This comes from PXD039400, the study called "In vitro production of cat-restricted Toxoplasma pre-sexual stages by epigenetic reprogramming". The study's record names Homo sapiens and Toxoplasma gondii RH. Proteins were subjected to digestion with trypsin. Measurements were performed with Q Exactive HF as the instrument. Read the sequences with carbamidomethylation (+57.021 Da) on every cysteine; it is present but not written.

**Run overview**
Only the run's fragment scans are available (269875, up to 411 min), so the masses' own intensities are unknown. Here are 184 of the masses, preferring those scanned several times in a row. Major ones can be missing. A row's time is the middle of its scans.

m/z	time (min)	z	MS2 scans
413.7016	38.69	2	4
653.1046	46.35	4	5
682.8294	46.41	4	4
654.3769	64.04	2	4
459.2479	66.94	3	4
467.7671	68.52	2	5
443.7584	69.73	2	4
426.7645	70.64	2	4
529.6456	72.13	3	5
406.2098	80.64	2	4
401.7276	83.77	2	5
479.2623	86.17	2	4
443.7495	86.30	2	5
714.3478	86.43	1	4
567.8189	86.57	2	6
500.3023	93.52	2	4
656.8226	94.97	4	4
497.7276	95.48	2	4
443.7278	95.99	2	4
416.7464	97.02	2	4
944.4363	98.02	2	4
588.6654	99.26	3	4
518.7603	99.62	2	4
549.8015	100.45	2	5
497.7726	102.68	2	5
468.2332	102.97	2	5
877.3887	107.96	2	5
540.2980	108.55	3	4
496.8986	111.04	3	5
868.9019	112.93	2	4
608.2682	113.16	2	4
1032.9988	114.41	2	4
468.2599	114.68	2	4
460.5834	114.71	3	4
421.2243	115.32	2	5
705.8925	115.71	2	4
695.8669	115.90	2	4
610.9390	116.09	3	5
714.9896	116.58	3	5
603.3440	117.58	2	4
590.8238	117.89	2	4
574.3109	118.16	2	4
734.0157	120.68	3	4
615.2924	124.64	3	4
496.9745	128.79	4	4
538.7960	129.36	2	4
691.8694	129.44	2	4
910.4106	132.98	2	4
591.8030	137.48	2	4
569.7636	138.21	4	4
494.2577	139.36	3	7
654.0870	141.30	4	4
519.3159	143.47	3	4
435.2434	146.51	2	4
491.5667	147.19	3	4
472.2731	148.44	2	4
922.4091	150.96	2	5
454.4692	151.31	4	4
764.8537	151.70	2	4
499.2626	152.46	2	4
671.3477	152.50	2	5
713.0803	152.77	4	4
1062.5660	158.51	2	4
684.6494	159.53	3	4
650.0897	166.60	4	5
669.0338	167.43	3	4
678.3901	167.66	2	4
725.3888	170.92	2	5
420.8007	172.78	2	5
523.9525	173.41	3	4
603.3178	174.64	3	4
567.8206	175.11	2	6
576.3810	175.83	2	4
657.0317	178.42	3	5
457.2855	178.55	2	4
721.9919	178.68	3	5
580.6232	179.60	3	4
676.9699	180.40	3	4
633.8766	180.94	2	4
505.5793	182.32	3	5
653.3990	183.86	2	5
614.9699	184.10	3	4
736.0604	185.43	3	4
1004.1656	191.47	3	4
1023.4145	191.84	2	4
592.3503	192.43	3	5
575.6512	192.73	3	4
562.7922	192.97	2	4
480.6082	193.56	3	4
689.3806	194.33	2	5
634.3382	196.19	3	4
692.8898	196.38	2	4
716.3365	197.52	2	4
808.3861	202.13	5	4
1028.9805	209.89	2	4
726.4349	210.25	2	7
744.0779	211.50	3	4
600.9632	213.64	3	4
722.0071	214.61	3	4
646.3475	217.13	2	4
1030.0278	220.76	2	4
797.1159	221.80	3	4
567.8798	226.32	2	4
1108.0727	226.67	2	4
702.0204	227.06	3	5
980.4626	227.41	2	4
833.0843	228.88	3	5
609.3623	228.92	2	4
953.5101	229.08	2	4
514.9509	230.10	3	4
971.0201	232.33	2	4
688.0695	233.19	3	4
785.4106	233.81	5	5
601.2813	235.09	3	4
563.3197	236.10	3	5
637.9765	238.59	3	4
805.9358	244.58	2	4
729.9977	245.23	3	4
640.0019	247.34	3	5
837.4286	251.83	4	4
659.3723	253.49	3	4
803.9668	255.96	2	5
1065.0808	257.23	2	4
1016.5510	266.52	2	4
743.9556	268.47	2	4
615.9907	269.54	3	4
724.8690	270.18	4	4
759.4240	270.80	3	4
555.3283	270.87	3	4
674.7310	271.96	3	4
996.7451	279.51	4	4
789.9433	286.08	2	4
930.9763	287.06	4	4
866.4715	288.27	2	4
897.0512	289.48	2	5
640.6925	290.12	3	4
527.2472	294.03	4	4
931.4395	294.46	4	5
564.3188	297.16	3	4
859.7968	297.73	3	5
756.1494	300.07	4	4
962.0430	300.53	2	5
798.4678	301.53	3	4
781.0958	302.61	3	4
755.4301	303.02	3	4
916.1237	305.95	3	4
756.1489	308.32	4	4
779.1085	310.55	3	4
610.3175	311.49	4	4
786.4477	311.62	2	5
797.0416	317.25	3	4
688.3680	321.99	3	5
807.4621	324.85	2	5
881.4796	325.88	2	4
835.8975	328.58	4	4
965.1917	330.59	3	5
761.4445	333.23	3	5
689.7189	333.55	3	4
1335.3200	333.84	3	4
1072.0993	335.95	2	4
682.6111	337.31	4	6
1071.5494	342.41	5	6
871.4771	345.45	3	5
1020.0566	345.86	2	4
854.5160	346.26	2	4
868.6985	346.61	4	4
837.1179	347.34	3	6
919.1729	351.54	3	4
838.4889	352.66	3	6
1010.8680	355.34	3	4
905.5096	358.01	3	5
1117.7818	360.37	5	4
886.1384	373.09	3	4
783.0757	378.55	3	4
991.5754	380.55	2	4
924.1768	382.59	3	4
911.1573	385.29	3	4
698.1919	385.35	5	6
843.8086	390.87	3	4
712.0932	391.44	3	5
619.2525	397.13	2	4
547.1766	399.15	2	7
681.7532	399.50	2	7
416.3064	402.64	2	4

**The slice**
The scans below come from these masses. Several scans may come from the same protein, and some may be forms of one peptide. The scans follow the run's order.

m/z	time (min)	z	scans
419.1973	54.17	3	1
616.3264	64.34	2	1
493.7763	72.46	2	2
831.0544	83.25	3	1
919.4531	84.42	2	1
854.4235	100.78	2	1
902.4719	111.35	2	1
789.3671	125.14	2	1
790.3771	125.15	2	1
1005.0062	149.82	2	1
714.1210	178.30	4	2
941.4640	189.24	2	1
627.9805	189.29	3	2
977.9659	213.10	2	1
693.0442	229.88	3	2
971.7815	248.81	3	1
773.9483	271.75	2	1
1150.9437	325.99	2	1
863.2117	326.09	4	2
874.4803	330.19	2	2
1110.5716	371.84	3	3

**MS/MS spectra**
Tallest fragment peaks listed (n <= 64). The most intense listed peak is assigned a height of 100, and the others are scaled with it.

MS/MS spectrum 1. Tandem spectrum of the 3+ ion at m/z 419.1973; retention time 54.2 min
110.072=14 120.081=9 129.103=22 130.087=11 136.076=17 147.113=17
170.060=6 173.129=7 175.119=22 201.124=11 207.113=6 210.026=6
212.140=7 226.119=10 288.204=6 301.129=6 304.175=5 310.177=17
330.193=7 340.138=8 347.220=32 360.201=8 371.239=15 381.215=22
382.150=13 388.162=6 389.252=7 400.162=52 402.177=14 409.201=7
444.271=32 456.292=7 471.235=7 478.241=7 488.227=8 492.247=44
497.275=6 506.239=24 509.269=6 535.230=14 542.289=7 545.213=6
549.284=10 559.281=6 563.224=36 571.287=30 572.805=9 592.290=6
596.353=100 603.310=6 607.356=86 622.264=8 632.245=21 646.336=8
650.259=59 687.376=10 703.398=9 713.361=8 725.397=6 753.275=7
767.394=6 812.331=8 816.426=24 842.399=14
Peptide: DFHYSPQAYK
Confidence: high, 99%
Annotation: immonium H = 110.072, immonium F = 120.081, y1-H2O = 129.103, y1-NH3 = 130.087, immonium Y = 136.076, y1 = 147.113, y2 = 310.177, y3 = 381.215, b3-H2O = 382.150, int. HYS = 388.162, b3 = 400.162, y4-NH3 = 492.247, y4 = 509.269, a4 = 535.230, b4-H2O = 545.213, b4 = 563.224, a5 = 622.264, b5-H2O = 632.245, b5 = 650.259

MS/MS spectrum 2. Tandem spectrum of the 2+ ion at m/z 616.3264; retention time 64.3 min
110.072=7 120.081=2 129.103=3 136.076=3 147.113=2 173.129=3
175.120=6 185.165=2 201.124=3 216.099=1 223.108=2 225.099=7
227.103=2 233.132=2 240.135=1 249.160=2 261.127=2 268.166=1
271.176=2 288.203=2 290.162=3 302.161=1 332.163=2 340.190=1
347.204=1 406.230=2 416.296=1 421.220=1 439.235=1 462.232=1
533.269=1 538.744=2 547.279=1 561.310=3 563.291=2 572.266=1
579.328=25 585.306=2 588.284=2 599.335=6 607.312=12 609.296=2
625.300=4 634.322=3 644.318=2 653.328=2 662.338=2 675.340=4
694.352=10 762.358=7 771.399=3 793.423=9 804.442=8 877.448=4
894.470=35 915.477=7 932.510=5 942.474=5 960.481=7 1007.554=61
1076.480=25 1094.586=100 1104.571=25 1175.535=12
Peptide: HSLTVDQYIR
Confidence: high, 99%
Annotation: immonium H = 110.072, immonium Y = 136.076, int. SL-CO = 173.129, y1 = 175.120, int. SL = 201.124, b2 = 225.099, y2-NH3 = 271.176, y2 = 288.203, b4-H2O = 421.220, b4 = 439.235, y4 = 579.328, b6 = 653.328, y5 = 694.352, y6 = 793.423, y7-NH3 = 877.448, y7 = 894.470, y8 = 1007.554, y9 = 1094.586
Likely also present: M(ox)LAPEIVGQEHYDTAR [z=3] - b2 = 261.127, b3 = 332.163, y3 = 347.204, y4 = 462.232, y5 = 625.300, y6 = 762.358, y9 = 1076.480

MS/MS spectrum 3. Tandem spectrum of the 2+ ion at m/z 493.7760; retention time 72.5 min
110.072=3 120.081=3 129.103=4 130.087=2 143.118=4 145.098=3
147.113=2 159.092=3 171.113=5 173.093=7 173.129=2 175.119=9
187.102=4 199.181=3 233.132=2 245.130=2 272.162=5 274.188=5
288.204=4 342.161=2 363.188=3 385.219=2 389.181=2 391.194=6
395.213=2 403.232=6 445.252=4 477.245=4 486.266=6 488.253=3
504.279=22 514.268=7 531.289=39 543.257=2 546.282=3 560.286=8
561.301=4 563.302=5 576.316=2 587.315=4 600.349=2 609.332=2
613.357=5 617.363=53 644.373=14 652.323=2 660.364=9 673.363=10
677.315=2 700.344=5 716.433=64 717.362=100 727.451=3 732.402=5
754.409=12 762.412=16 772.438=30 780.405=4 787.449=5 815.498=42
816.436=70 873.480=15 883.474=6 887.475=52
Peptide: VAVWQEVR
Confidence: high, 99%
Annotation: a2 = 143.118, immonium W = 159.092, b2 = 171.113, y1 = 175.119, y2 = 274.188, y3-H2O = 385.219, y3 = 403.232, y4-NH3 = 514.268, y4 = 531.289, int. VWQE = 543.257, y5-NH3 = 700.344, y5 = 717.362, y6 = 816.436, y7 = 887.475

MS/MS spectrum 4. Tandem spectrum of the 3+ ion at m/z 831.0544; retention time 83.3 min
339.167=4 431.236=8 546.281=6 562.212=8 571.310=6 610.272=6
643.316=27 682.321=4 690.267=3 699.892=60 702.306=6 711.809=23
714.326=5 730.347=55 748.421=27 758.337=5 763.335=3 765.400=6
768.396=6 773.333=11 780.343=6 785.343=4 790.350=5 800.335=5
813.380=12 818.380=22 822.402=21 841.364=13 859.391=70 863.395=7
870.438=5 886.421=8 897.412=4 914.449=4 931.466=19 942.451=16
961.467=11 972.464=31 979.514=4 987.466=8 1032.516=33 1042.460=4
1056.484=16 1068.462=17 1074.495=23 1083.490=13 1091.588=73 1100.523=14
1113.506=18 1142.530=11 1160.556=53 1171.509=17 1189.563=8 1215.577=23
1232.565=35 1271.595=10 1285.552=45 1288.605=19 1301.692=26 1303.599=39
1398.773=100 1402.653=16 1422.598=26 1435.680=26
Peptide: FKDQPDVPDAYDQLESPDQQR
Confidence: fairly high, 90%
Annotation: y3 = 431.236, int. PDAYD = 562.212, y5 = 643.316, y6 = 730.347, b7-NH3 = 813.380, y7-H2O = 841.364, y7 = 859.391, y8 = 972.464, y18-NH3++ = 1042.460, y9-NH3 = 1083.490, y9 = 1100.523, b10 = 1113.506, y10 = 1215.577

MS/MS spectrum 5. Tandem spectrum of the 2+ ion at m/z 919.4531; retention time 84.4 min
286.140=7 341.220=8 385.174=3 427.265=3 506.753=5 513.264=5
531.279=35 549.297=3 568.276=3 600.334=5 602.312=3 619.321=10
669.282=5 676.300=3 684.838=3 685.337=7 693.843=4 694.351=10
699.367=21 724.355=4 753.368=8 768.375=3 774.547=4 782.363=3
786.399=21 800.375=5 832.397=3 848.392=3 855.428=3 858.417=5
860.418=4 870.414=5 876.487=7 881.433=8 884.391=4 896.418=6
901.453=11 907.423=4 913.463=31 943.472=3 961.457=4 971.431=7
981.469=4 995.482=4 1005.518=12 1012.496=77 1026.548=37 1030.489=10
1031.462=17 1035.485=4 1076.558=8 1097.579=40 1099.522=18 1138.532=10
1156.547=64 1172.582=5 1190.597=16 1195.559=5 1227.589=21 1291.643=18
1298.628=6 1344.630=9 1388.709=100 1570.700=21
Peptide: ADVYPTNAEYLATSPPK with an M+1 precursor
Confidence: high, 99%
Annotation: b3 = 286.140, y3 = 341.220, y6 = 600.334, b8 = 832.397, y8 = 876.487, y9 = 1005.518, y10 = 1076.558, y11-H2O = 1172.582, y11 = 1190.597, y12 = 1291.643, y13 = 1388.709

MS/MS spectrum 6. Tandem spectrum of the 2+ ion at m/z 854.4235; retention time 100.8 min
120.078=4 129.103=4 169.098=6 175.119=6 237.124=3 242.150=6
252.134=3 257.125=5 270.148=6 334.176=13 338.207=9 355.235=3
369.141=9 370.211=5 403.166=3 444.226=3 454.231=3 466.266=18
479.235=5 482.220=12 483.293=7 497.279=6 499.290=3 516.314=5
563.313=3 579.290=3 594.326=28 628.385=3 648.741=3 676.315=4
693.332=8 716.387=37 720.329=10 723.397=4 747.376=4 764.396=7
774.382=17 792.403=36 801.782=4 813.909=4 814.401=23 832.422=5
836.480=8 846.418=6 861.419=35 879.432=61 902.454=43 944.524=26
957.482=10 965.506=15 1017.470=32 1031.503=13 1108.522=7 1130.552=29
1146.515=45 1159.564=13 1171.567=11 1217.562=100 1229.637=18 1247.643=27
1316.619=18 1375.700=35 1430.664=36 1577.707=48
Peptide: KFNVAEDADGNALWR with an M+2 precursor
Confidence: high, 99%
Annotation: immonium F = 120.078, y1 = 175.119, y6 = 716.387, y8 = 902.454, y9 = 1017.470, y10 = 1146.515, y11 = 1217.562, y12 = 1316.619, y13 = 1430.664, y14 = 1577.707

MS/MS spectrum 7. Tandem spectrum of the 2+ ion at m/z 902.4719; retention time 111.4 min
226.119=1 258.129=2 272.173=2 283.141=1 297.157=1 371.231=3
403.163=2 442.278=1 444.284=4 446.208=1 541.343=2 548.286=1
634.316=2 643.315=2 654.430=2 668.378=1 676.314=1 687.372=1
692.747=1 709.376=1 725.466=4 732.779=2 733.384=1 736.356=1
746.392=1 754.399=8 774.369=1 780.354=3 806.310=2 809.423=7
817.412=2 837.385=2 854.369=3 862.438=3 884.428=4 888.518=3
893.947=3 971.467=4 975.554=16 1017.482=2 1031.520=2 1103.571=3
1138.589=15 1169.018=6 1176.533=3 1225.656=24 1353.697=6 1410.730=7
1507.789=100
Peptide: APQPGQSYSYAIVAVPR
Confidence: high, 99%
Annotation: int. PQ = 226.119, y2 = 272.173, int. QPG = 283.141, b3 = 297.157, y4 = 442.278, y5 = 541.343, y6 = 654.430, y7 = 725.466, y14++ = 754.399, y15-H2O++ = 809.423, y8 = 888.518, precursor-NH3++ = 893.947, y9 = 975.554, y11 = 1225.656, y12 = 1353.697, y13 = 1410.730, y14 = 1507.789

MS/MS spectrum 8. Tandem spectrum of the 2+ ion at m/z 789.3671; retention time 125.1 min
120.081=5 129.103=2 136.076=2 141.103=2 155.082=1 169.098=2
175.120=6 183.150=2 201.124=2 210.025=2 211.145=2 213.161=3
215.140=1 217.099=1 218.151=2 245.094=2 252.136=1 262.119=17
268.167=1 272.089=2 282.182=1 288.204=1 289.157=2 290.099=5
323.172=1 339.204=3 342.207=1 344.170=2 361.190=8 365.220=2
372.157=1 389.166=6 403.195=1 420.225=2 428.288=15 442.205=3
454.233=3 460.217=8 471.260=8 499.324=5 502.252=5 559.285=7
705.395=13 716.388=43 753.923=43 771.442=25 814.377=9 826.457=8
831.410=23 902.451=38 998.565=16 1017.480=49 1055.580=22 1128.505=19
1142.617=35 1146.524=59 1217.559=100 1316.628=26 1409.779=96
Peptide: FNVAEDADGNALWR
Confidence: fairly high, 90%
Annotation: immonium F = 120.081, y1 = 175.120, b2-NH3 = 245.094, b2 = 262.119, y2-NH3 = 344.170, b3 = 361.190, y6 = 716.388, y7 = 831.410, y8 = 902.451, y9 = 1017.480, y10-H2O = 1128.505, y10 = 1146.524, b12 = 1217.559, y12 = 1316.628

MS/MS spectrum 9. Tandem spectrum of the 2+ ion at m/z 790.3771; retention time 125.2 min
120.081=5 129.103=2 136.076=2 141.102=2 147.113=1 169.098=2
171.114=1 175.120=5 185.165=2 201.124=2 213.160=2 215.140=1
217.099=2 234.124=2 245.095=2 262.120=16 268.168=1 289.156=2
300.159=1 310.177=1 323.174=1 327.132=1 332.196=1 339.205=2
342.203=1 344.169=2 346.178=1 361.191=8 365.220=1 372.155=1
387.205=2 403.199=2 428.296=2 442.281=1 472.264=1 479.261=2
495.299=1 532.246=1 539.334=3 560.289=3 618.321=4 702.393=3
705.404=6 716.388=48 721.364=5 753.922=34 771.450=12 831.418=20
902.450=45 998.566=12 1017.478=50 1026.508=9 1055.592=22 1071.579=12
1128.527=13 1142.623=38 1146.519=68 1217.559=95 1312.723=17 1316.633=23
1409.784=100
Peptide: FNVAEDADGNALWR with an M+2 precursor
Confidence: high, 99%
Annotation: immonium F = 120.081, int. VA = 171.114, y1 = 175.120, a2 = 234.124, b2-NH3 = 245.095, b2 = 262.120, int. VAE = 300.159, y2-NH3 = 344.169, b3 = 361.191, y6 = 716.388, y7 = 831.418, y8 = 902.450, y9 = 1017.478, y10-H2O = 1128.527, y10 = 1146.519, b12 = 1217.559, y12 = 1316.633

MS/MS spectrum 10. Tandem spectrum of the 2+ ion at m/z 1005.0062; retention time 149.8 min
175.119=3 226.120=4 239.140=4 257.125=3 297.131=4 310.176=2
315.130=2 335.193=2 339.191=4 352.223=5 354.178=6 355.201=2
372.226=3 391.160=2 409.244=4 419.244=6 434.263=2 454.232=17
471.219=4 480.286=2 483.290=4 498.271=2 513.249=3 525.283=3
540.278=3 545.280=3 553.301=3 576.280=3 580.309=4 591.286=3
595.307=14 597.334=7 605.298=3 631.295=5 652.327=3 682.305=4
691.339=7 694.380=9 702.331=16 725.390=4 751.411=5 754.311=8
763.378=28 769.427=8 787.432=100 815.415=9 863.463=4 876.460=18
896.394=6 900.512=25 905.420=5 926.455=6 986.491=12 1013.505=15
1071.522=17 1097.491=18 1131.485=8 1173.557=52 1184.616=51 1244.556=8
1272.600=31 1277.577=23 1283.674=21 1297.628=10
Peptide: AGVQDFYDNVIPQQVSTK
Confidence: fairly high, 90%
Annotation: y3 = 335.193, int. PQQ = 354.178, int. QDF = 391.160, y4 = 434.263, b5 = 471.219, int. PQQVS = 540.278, y7-H2O = 769.427, y7 = 787.432, b8 = 896.394, y8 = 900.512

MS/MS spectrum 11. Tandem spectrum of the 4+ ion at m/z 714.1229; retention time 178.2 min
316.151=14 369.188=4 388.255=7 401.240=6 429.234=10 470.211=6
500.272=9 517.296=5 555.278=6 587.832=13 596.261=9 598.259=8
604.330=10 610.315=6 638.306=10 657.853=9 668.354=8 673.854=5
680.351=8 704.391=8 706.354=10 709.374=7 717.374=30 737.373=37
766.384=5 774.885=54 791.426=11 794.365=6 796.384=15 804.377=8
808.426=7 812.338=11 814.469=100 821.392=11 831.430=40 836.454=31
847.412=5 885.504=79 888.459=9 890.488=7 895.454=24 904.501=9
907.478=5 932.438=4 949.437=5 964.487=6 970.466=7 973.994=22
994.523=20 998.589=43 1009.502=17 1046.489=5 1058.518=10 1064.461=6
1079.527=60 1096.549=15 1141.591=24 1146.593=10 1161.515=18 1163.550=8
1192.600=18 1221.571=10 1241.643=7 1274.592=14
Peptide: FQGHPAVVAGDLLDSGDQRPYLELGAK
Confidence: high, 99%
Annotation: int. LDS = 316.151, b7++ = 369.188, y4 = 388.255, int. LLDS = 429.234, b4 = 470.211, y5-NH3 = 500.272, y5 = 517.296, y10++ = 587.832, b6 = 638.306, y12++ = 673.854, y20+++ = 706.354, a7 = 709.374, y13++ = 717.374, b7 = 737.373, y14-NH3++ = 766.384, y14++ = 774.885, y15++ = 831.430, b8 = 836.454, y8 = 890.488, b9 = 907.478, b10 = 964.487, y18++ = 973.994, y19++ = 1009.502, b11 = 1079.527, b12 = 1192.600

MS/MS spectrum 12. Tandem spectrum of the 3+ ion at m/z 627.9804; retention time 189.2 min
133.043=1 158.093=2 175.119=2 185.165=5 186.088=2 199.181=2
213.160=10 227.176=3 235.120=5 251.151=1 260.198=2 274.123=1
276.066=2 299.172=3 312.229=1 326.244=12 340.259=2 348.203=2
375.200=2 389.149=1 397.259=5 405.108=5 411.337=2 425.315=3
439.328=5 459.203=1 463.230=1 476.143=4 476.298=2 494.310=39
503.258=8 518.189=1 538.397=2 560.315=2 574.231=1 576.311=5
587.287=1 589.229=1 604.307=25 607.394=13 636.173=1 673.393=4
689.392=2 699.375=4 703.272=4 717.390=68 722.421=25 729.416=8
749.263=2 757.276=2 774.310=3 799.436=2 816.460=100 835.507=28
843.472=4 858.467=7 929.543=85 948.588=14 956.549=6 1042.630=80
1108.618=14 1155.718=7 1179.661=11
Peptide: NALCDEACLLDIPHLK
Confidence: high, 99%
Annotation: immonium C(cam) = 133.043, a2 = 158.093, b2 = 186.088, y2 = 260.198, b3 = 299.172, int. IPH = 348.203, int. LCD = 389.149, y3 = 397.259, int. CDE = 405.108, b4 = 459.203, int. DIPH = 463.230, int. CDEA = 476.143, y4-H2O = 476.298, y4 = 494.310, int. LCDE = 518.189, b5 = 574.231, y5 = 607.394, b6 = 703.272, y6 = 722.421, b7 = 774.310, y7 = 835.507, y8 = 948.588, y9 = 1108.618, y10 = 1179.661
Likely also present: VLLLVLTQAER [z=2] - y1 = 175.119, b2 = 213.160, b3 = 326.244, y3 = 375.200, b4 = 439.328, y4 = 503.258, b5 = 538.397, y5 = 604.307, y6 = 717.390, y7 = 816.460, y8 = 929.543, y9 = 1042.630, y10 = 1155.718

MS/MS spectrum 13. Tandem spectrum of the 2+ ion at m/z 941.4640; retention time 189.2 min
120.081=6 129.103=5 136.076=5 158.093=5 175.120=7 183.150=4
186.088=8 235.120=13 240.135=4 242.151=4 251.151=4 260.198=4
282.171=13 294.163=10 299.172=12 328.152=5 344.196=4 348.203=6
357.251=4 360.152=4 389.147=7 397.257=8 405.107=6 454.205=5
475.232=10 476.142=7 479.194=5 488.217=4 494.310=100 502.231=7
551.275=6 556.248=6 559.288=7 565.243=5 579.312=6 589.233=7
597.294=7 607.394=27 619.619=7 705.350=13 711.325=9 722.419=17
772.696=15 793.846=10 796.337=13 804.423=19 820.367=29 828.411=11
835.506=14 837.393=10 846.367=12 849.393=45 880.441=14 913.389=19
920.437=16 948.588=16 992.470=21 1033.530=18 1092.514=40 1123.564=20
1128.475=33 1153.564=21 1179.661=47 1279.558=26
Same neutral mass as scan 12, in a different charge state and at about the same time. The peaks in common include that scan's y2, y3, y4, y5, y6, y7, y8 and y10.
Peptide: NALCDEACLLDIPHLK
Confidence: high, 99%
Annotation: y1-H2O = 129.103, a2 = 158.093, b2 = 186.088, y2 = 260.198, b3 = 299.172, int. IPH = 348.203, int. LCD = 389.147, y3 = 397.257, int. CDE = 405.107, y4 = 494.310, int. CLLD = 502.231, y5 = 607.394, y6 = 722.419, y7 = 835.506, y8 = 948.588, y10 = 1179.661

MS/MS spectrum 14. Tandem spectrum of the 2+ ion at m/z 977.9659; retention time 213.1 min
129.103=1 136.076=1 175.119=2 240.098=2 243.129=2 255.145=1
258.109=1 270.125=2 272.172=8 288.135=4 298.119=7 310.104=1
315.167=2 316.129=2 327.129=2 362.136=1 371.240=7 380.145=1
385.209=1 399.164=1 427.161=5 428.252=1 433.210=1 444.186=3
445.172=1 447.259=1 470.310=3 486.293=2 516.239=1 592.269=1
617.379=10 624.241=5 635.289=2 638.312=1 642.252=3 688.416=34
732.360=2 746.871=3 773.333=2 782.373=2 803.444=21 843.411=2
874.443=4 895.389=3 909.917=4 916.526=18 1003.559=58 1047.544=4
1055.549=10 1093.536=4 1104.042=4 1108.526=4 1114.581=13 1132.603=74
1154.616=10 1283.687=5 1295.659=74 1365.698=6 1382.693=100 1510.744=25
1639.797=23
Peptide: EWEQSYESLDAFVVPR
Confidence: high, 99%
Annotation: immonium Y = 136.076, y1 = 175.119, int. EQ-H2O = 240.098, y2-NH3 = 255.145, int. EQ = 258.109, y2 = 272.172, a2 = 288.135, b2-H2O = 298.119, b2 = 316.129, int. SYE-H2O = 362.136, y3 = 371.240, int. SYE = 380.145, b3-H2O = 427.161, int. DAFV = 433.210, int. WEQ = 444.186, b3 = 445.172, y4 = 470.310, y5 = 617.379, b5-H2O = 642.252, y6 = 688.416, y13-H2O++ = 746.871, y7 = 803.444, y8 = 916.526, y9 = 1003.559, y10-H2O = 1114.581, y10 = 1132.603, y11 = 1295.659, y12 = 1382.693, y13 = 1510.744, y14 = 1639.797

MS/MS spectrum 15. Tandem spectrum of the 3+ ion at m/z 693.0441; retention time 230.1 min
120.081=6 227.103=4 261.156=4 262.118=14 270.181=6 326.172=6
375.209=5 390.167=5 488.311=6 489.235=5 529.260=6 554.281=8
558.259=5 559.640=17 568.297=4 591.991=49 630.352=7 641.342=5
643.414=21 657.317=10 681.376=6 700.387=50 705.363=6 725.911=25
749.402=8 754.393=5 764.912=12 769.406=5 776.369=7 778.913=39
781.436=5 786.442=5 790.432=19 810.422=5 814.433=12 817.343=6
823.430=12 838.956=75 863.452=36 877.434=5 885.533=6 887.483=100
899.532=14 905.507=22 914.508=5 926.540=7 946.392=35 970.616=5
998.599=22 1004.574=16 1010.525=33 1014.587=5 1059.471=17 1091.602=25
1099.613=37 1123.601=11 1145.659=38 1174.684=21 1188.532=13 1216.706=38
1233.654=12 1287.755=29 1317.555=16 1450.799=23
Peptide: FGVPPEYAAFVLRPVSEAK
Confidence: high, 99%
Annotation: immonium F = 120.081, int. PEY = 390.167, int. PPEYA = 558.259, y16+++ = 591.991, y6 = 630.352, y13++ = 725.911, y7-NH3 = 769.406, y14-H2O++ = 781.436, y7 = 786.442, y14++ = 790.432, y15++ = 838.956, y16++ = 887.483, y8 = 899.532, y9 = 998.599, y10 = 1145.659, y11 = 1216.706, y12 = 1287.755, y13 = 1450.799
Likely also present: KGDEVQCEIEELGVIINK [z=3] - y2 = 261.156, b5 = 529.260, y6 = 643.414, b6 = 657.317, b8 = 946.392, y9 = 1014.587

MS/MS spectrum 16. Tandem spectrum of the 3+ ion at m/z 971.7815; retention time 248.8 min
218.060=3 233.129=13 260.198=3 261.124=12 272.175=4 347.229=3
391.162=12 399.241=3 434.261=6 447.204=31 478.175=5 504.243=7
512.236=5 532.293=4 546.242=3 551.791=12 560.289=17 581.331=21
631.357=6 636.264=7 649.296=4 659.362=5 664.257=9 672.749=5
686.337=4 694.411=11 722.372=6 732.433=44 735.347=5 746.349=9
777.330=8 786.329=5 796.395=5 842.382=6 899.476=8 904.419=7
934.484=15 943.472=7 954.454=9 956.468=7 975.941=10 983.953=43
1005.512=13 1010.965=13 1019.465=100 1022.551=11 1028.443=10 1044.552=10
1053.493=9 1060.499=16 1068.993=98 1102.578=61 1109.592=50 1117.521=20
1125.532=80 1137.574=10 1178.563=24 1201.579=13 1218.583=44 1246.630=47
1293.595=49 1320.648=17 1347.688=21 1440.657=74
Peptide: GCPYWIVACNTDETHSAEQIFSSLK
Confidence: high, 99%
Annotation: b2 = 218.060, int. PY-CO = 233.129, y2 = 260.198, int. PY = 261.124, y3 = 347.229, int. WIV = 399.241, y4 = 434.261, int. PYW = 447.204, b4 = 478.175, int. PYWI = 560.289, y5 = 581.331, a5 = 636.264, b5 = 664.257, y6 = 694.411, b6 = 777.330, y14++ = 796.395, y8-NH3 = 934.484, y17++ = 983.953, y9-NH3 = 1005.512, y18-NH3++ = 1010.965, y18++ = 1019.465, y9 = 1022.551, y19-NH3++ = 1060.499, y19++ = 1068.993, y10 = 1109.592, y20++ = 1125.532, y21++ = 1218.583, y11 = 1246.630, y12 = 1347.688

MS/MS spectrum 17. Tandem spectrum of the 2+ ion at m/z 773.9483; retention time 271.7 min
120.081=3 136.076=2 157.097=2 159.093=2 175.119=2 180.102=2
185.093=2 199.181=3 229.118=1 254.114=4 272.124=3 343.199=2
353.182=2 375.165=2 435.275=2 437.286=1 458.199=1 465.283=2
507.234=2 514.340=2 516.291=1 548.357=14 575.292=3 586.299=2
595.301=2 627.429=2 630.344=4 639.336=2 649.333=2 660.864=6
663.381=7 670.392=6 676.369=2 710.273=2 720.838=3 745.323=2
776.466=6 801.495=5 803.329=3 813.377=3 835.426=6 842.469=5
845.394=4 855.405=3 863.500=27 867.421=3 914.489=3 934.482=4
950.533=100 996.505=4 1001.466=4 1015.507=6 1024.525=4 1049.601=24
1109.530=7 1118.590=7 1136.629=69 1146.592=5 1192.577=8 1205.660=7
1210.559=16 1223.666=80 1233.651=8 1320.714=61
Peptide: LLPSSVSSLDIFLR
Confidence: high, 99%
Annotation: immonium F = 120.081, int. PS-CO = 157.097, y1 = 175.119, int. PS = 185.093, a2 = 199.181, int. LD = 229.118, int. PSS-H2O = 254.114, int. PSS = 272.124, y3 = 435.275, y4 = 548.357, y12++ = 660.864, y5 = 663.381, y6 = 776.466, y7 = 863.500, y8 = 950.533, y9 = 1049.601, y10 = 1136.629, y11-H2O = 1205.660, y11 = 1223.666, y12 = 1320.714

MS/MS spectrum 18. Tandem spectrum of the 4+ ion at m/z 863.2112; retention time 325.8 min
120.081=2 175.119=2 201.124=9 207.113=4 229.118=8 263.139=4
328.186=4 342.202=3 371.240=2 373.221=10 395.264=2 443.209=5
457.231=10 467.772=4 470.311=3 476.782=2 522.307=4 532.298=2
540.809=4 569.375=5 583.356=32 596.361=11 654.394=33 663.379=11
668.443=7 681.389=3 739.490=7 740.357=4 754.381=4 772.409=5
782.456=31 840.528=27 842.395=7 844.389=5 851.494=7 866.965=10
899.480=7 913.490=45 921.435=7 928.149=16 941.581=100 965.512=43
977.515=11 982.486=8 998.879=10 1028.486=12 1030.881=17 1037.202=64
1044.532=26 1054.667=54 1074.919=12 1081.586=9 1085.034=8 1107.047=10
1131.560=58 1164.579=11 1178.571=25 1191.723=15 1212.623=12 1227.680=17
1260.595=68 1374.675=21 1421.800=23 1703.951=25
Peptide: DLIDVLSPDTVRDDDFLVTEHLTTAVVVVPR
Confidence: high, 99%
Annotation: immonium F = 120.081, y1 = 175.119, a2 = 201.124, b2 = 229.118, int. IDV = 328.186, b3 = 342.202, y3 = 371.240, int. VVVP = 395.264, b4 = 457.231, y4 = 470.311, y5 = 569.375, y11++ = 596.361, y6 = 668.443, y7 = 739.490, y8 = 840.528, b25+++ = 928.149, y9 = 941.581, y26+++ = 965.512, y10 = 1054.667, y11 = 1191.723, y13 = 1421.800
Likely also present: EAGKPVVVATQMLESMMQAPLPTR [z=3] - y3 = 373.221, y5 = 583.356, y6 = 654.394, b7 = 681.389, y7 = 782.456, b9 = 851.494, y8 = 913.490, y9 = 1044.532, y10 = 1131.560

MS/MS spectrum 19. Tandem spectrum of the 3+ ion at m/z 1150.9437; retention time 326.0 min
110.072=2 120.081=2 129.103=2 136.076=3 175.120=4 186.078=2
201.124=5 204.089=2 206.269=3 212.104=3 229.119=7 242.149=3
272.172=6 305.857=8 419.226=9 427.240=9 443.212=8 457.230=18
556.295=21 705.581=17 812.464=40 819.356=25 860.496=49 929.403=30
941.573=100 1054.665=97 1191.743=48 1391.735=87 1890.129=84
Peptide: DLIDVLSPDTVRDDDFLVTEHLTTAVVVVPR with an M+1 precursor
Confidence: fairly high, 90%
Annotation: immonium H = 110.072, immonium F = 120.081, y1 = 175.120, a2 = 201.124, b2 = 229.119, y2 = 272.172, b4 = 457.230, b5 = 556.295, y9 = 941.573, y10 = 1054.665, y11 = 1191.743

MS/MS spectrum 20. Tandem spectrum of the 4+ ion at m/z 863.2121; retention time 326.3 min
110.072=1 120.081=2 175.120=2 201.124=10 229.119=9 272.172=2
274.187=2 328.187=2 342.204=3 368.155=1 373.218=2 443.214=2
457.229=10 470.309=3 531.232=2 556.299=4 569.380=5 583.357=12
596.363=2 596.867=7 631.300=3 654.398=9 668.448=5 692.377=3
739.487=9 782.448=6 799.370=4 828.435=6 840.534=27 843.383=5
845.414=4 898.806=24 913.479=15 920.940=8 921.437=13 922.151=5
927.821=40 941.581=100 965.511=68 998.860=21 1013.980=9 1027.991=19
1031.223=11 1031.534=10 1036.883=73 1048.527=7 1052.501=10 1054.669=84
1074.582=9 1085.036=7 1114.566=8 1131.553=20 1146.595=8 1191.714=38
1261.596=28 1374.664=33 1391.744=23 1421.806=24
The same precursor as scan 18. Recurring here: scan 18's y7, y8, y9, y10, y11, y11++, y13 and y26+++.
Peptide: DLIDVLSPDTVRDDDFLVTEHLTTAVVVVPR
Confidence: high, 99%
Annotation: immonium H = 110.072, immonium F = 120.081, y1 = 175.120, a2 = 201.124, b2 = 229.119, y2 = 272.172, int. IDV = 328.187, b3 = 342.204, int. TEH = 368.155, b4 = 457.229, y4 = 470.309, b5 = 556.299, y5 = 569.380, y11++ = 596.363, y6 = 668.448, y7 = 739.487, y8 = 840.534, y24+++ = 898.806, y25+++ = 927.821, y9 = 941.581, y26+++ = 965.511, y28+++ = 1036.883, y10 = 1054.669, y29+++ = 1074.582, y11 = 1191.714, y13 = 1421.806

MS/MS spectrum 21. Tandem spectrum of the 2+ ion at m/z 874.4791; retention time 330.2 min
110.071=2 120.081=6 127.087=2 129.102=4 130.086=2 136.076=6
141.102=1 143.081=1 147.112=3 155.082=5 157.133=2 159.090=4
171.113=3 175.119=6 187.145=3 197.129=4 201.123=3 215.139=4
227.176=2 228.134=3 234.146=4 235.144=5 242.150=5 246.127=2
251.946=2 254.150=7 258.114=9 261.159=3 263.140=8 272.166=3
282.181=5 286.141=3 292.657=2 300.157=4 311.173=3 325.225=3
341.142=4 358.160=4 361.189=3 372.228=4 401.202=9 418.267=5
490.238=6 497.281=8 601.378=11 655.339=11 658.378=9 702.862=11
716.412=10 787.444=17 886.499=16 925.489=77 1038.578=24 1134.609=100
Peptide: GPVVDELISSVSFLASK
Confidence: fairly high, 90%
Annotation: immonium F = 120.081, a2 = 127.087, y1-H2O = 129.102, y1-NH3 = 130.086, y1 = 147.112, b2 = 155.082, y2 = 234.146, b3 = 254.150, int. DEL = 358.160, y4 = 418.267, y9 = 925.489, y10 = 1038.578

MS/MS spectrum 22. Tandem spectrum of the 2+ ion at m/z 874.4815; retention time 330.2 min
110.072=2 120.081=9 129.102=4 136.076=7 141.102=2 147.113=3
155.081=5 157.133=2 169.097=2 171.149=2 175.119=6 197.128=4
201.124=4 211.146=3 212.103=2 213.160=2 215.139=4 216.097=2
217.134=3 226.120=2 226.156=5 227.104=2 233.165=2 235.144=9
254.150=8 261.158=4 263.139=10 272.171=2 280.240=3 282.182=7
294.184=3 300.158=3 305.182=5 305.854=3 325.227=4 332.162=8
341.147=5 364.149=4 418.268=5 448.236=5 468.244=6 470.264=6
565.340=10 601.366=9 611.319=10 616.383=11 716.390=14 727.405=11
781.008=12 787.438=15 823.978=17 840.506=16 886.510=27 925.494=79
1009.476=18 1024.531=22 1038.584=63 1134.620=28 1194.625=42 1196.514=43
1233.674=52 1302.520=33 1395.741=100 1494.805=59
The same precursor as scan 21 and at about the same time. Recurring here: scan 21's b2, b3, y1, y4, y9 and y10.
Peptide: GPVVDELISSVSFLASK
Confidence: high, 99%
Annotation: immonium F = 120.081, y1-H2O = 129.102, y1 = 147.113, b2 = 155.081, int. PV = 197.128, int. IS = 201.124, a3 = 226.156, int. FL-CO = 233.165, b3 = 254.150, int. FL = 261.158, y3 = 305.182, y4 = 418.268, b5 = 468.244, y5 = 565.340, y9 = 925.494, y10 = 1038.584, y13 = 1395.741, y14 = 1494.805

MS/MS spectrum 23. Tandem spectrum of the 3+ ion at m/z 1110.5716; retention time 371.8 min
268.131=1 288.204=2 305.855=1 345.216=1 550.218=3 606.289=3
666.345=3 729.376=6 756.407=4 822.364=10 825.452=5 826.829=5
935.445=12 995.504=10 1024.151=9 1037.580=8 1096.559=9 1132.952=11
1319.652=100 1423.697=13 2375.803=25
Peptide: ILWDDLPKDPLDITDFLPSSLLSETCPTK
Confidence: fairly high, 90%
Annotation: y3 = 345.216, y5 = 606.289, int. PKDPLD = 666.345, b6 = 756.407, y7 = 822.364, y8 = 935.445, b9 = 1096.559, y12 = 1319.652

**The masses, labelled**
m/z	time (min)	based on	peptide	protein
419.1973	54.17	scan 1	DFHYSPQAYK	V-type proton ATPase subunit C (B6K9L7)
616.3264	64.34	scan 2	HSLTVDQYIR	V-type proton ATPase subunit C (B6K9L7)
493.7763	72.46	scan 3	VAVWQEVR	V-type proton ATPase subunit C (B6K9L7)
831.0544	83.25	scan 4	FKDQPDVPDAYDQLESPDQQR	EF hand domain-containing protein (B6KT39)
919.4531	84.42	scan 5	ADVYPTNAEYLATSPPK with an M+1 precursor	EF hand domain-containing protein (B6KT39)
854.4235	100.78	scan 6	KFNVAEDADGNALWR with an M+2 precursor	V-type proton ATPase subunit C (B6K9L7)
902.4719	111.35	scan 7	APQPGQSYSYAIVAVPR	EF hand domain-containing protein (B6KT39)
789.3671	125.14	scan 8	FNVAEDADGNALWR	V-type proton ATPase subunit C (B6K9L7)
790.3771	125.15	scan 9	FNVAEDADGNALWR with an M+2 precursor	V-type proton ATPase subunit C (B6K9L7)
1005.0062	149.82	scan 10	AGVQDFYDNVIPQQVSTK	EF hand domain-containing protein (B6KT39)
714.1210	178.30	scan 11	FQGHPAVVAGDLLDSGDQRPYLELGAK	EF hand domain-containing protein (B6KT39)
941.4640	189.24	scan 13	NALCDEACLLDIPHLK	V-type proton ATPase subunit C (B6K9L7)
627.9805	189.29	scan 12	NALCDEACLLDIPHLK	V-type proton ATPase subunit C (B6K9L7)
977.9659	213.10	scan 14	EWEQSYESLDAFVVPR	V-type proton ATPase subunit C (B6K9L7)
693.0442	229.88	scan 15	FGVPPEYAAFVLRPVSEAK	V-type proton ATPase subunit C (B6K9L7)
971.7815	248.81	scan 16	GCPYWIVACNTDETHSAEQIFSSLK	V-type proton ATPase subunit C (B6K9L7)
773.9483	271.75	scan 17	LLPSSVSSLDIFLR	EF hand domain-containing protein (B6KT39)
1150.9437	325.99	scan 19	DLIDVLSPDTVRDDDFLVTEHLTTAVVVVPR with an M+1 precursor	V-type proton ATPase subunit C (B6K9L7)
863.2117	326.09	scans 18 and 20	DLIDVLSPDTVRDDDFLVTEHLTTAVVVVPR	V-type proton ATPase subunit C (B6K9L7)
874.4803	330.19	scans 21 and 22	GPVVDELISSVSFLASK	EF hand domain-containing protein (B6KT39)
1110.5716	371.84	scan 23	ILWDDLPKDPLDITDFLPSSLLSETCPTK	EF hand domain-containing protein (B6KT39)

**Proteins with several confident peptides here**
- Scans 1, 2, 3, 6, 8, 9, 12, 13, 14, 15, 16, 18, 19 and 20: 10 peptides of V-type proton ATPase subunit C (BN1205_100750, B6K9L7, Toxoplasma gondii). These scans cover residues 11-35, 43-58, 106-115, 152-159, 180-210, 215-230, 234-248, 272-281 and 332-350 of its 404 residues.
- Scans 4, 5, 7, 10, 11, 17, 21, 22 and 23: 8 peptides of EF hand domain-containing protein (BN1205_037670, B6KT39, Toxoplasma gondii). These scans cover residues 1297-1310, 1416-1442, 2362-2378, 2573-2589, 2679-2696, 2710-2726, 2883-2903 and 3212-3240 of its 3700 residues.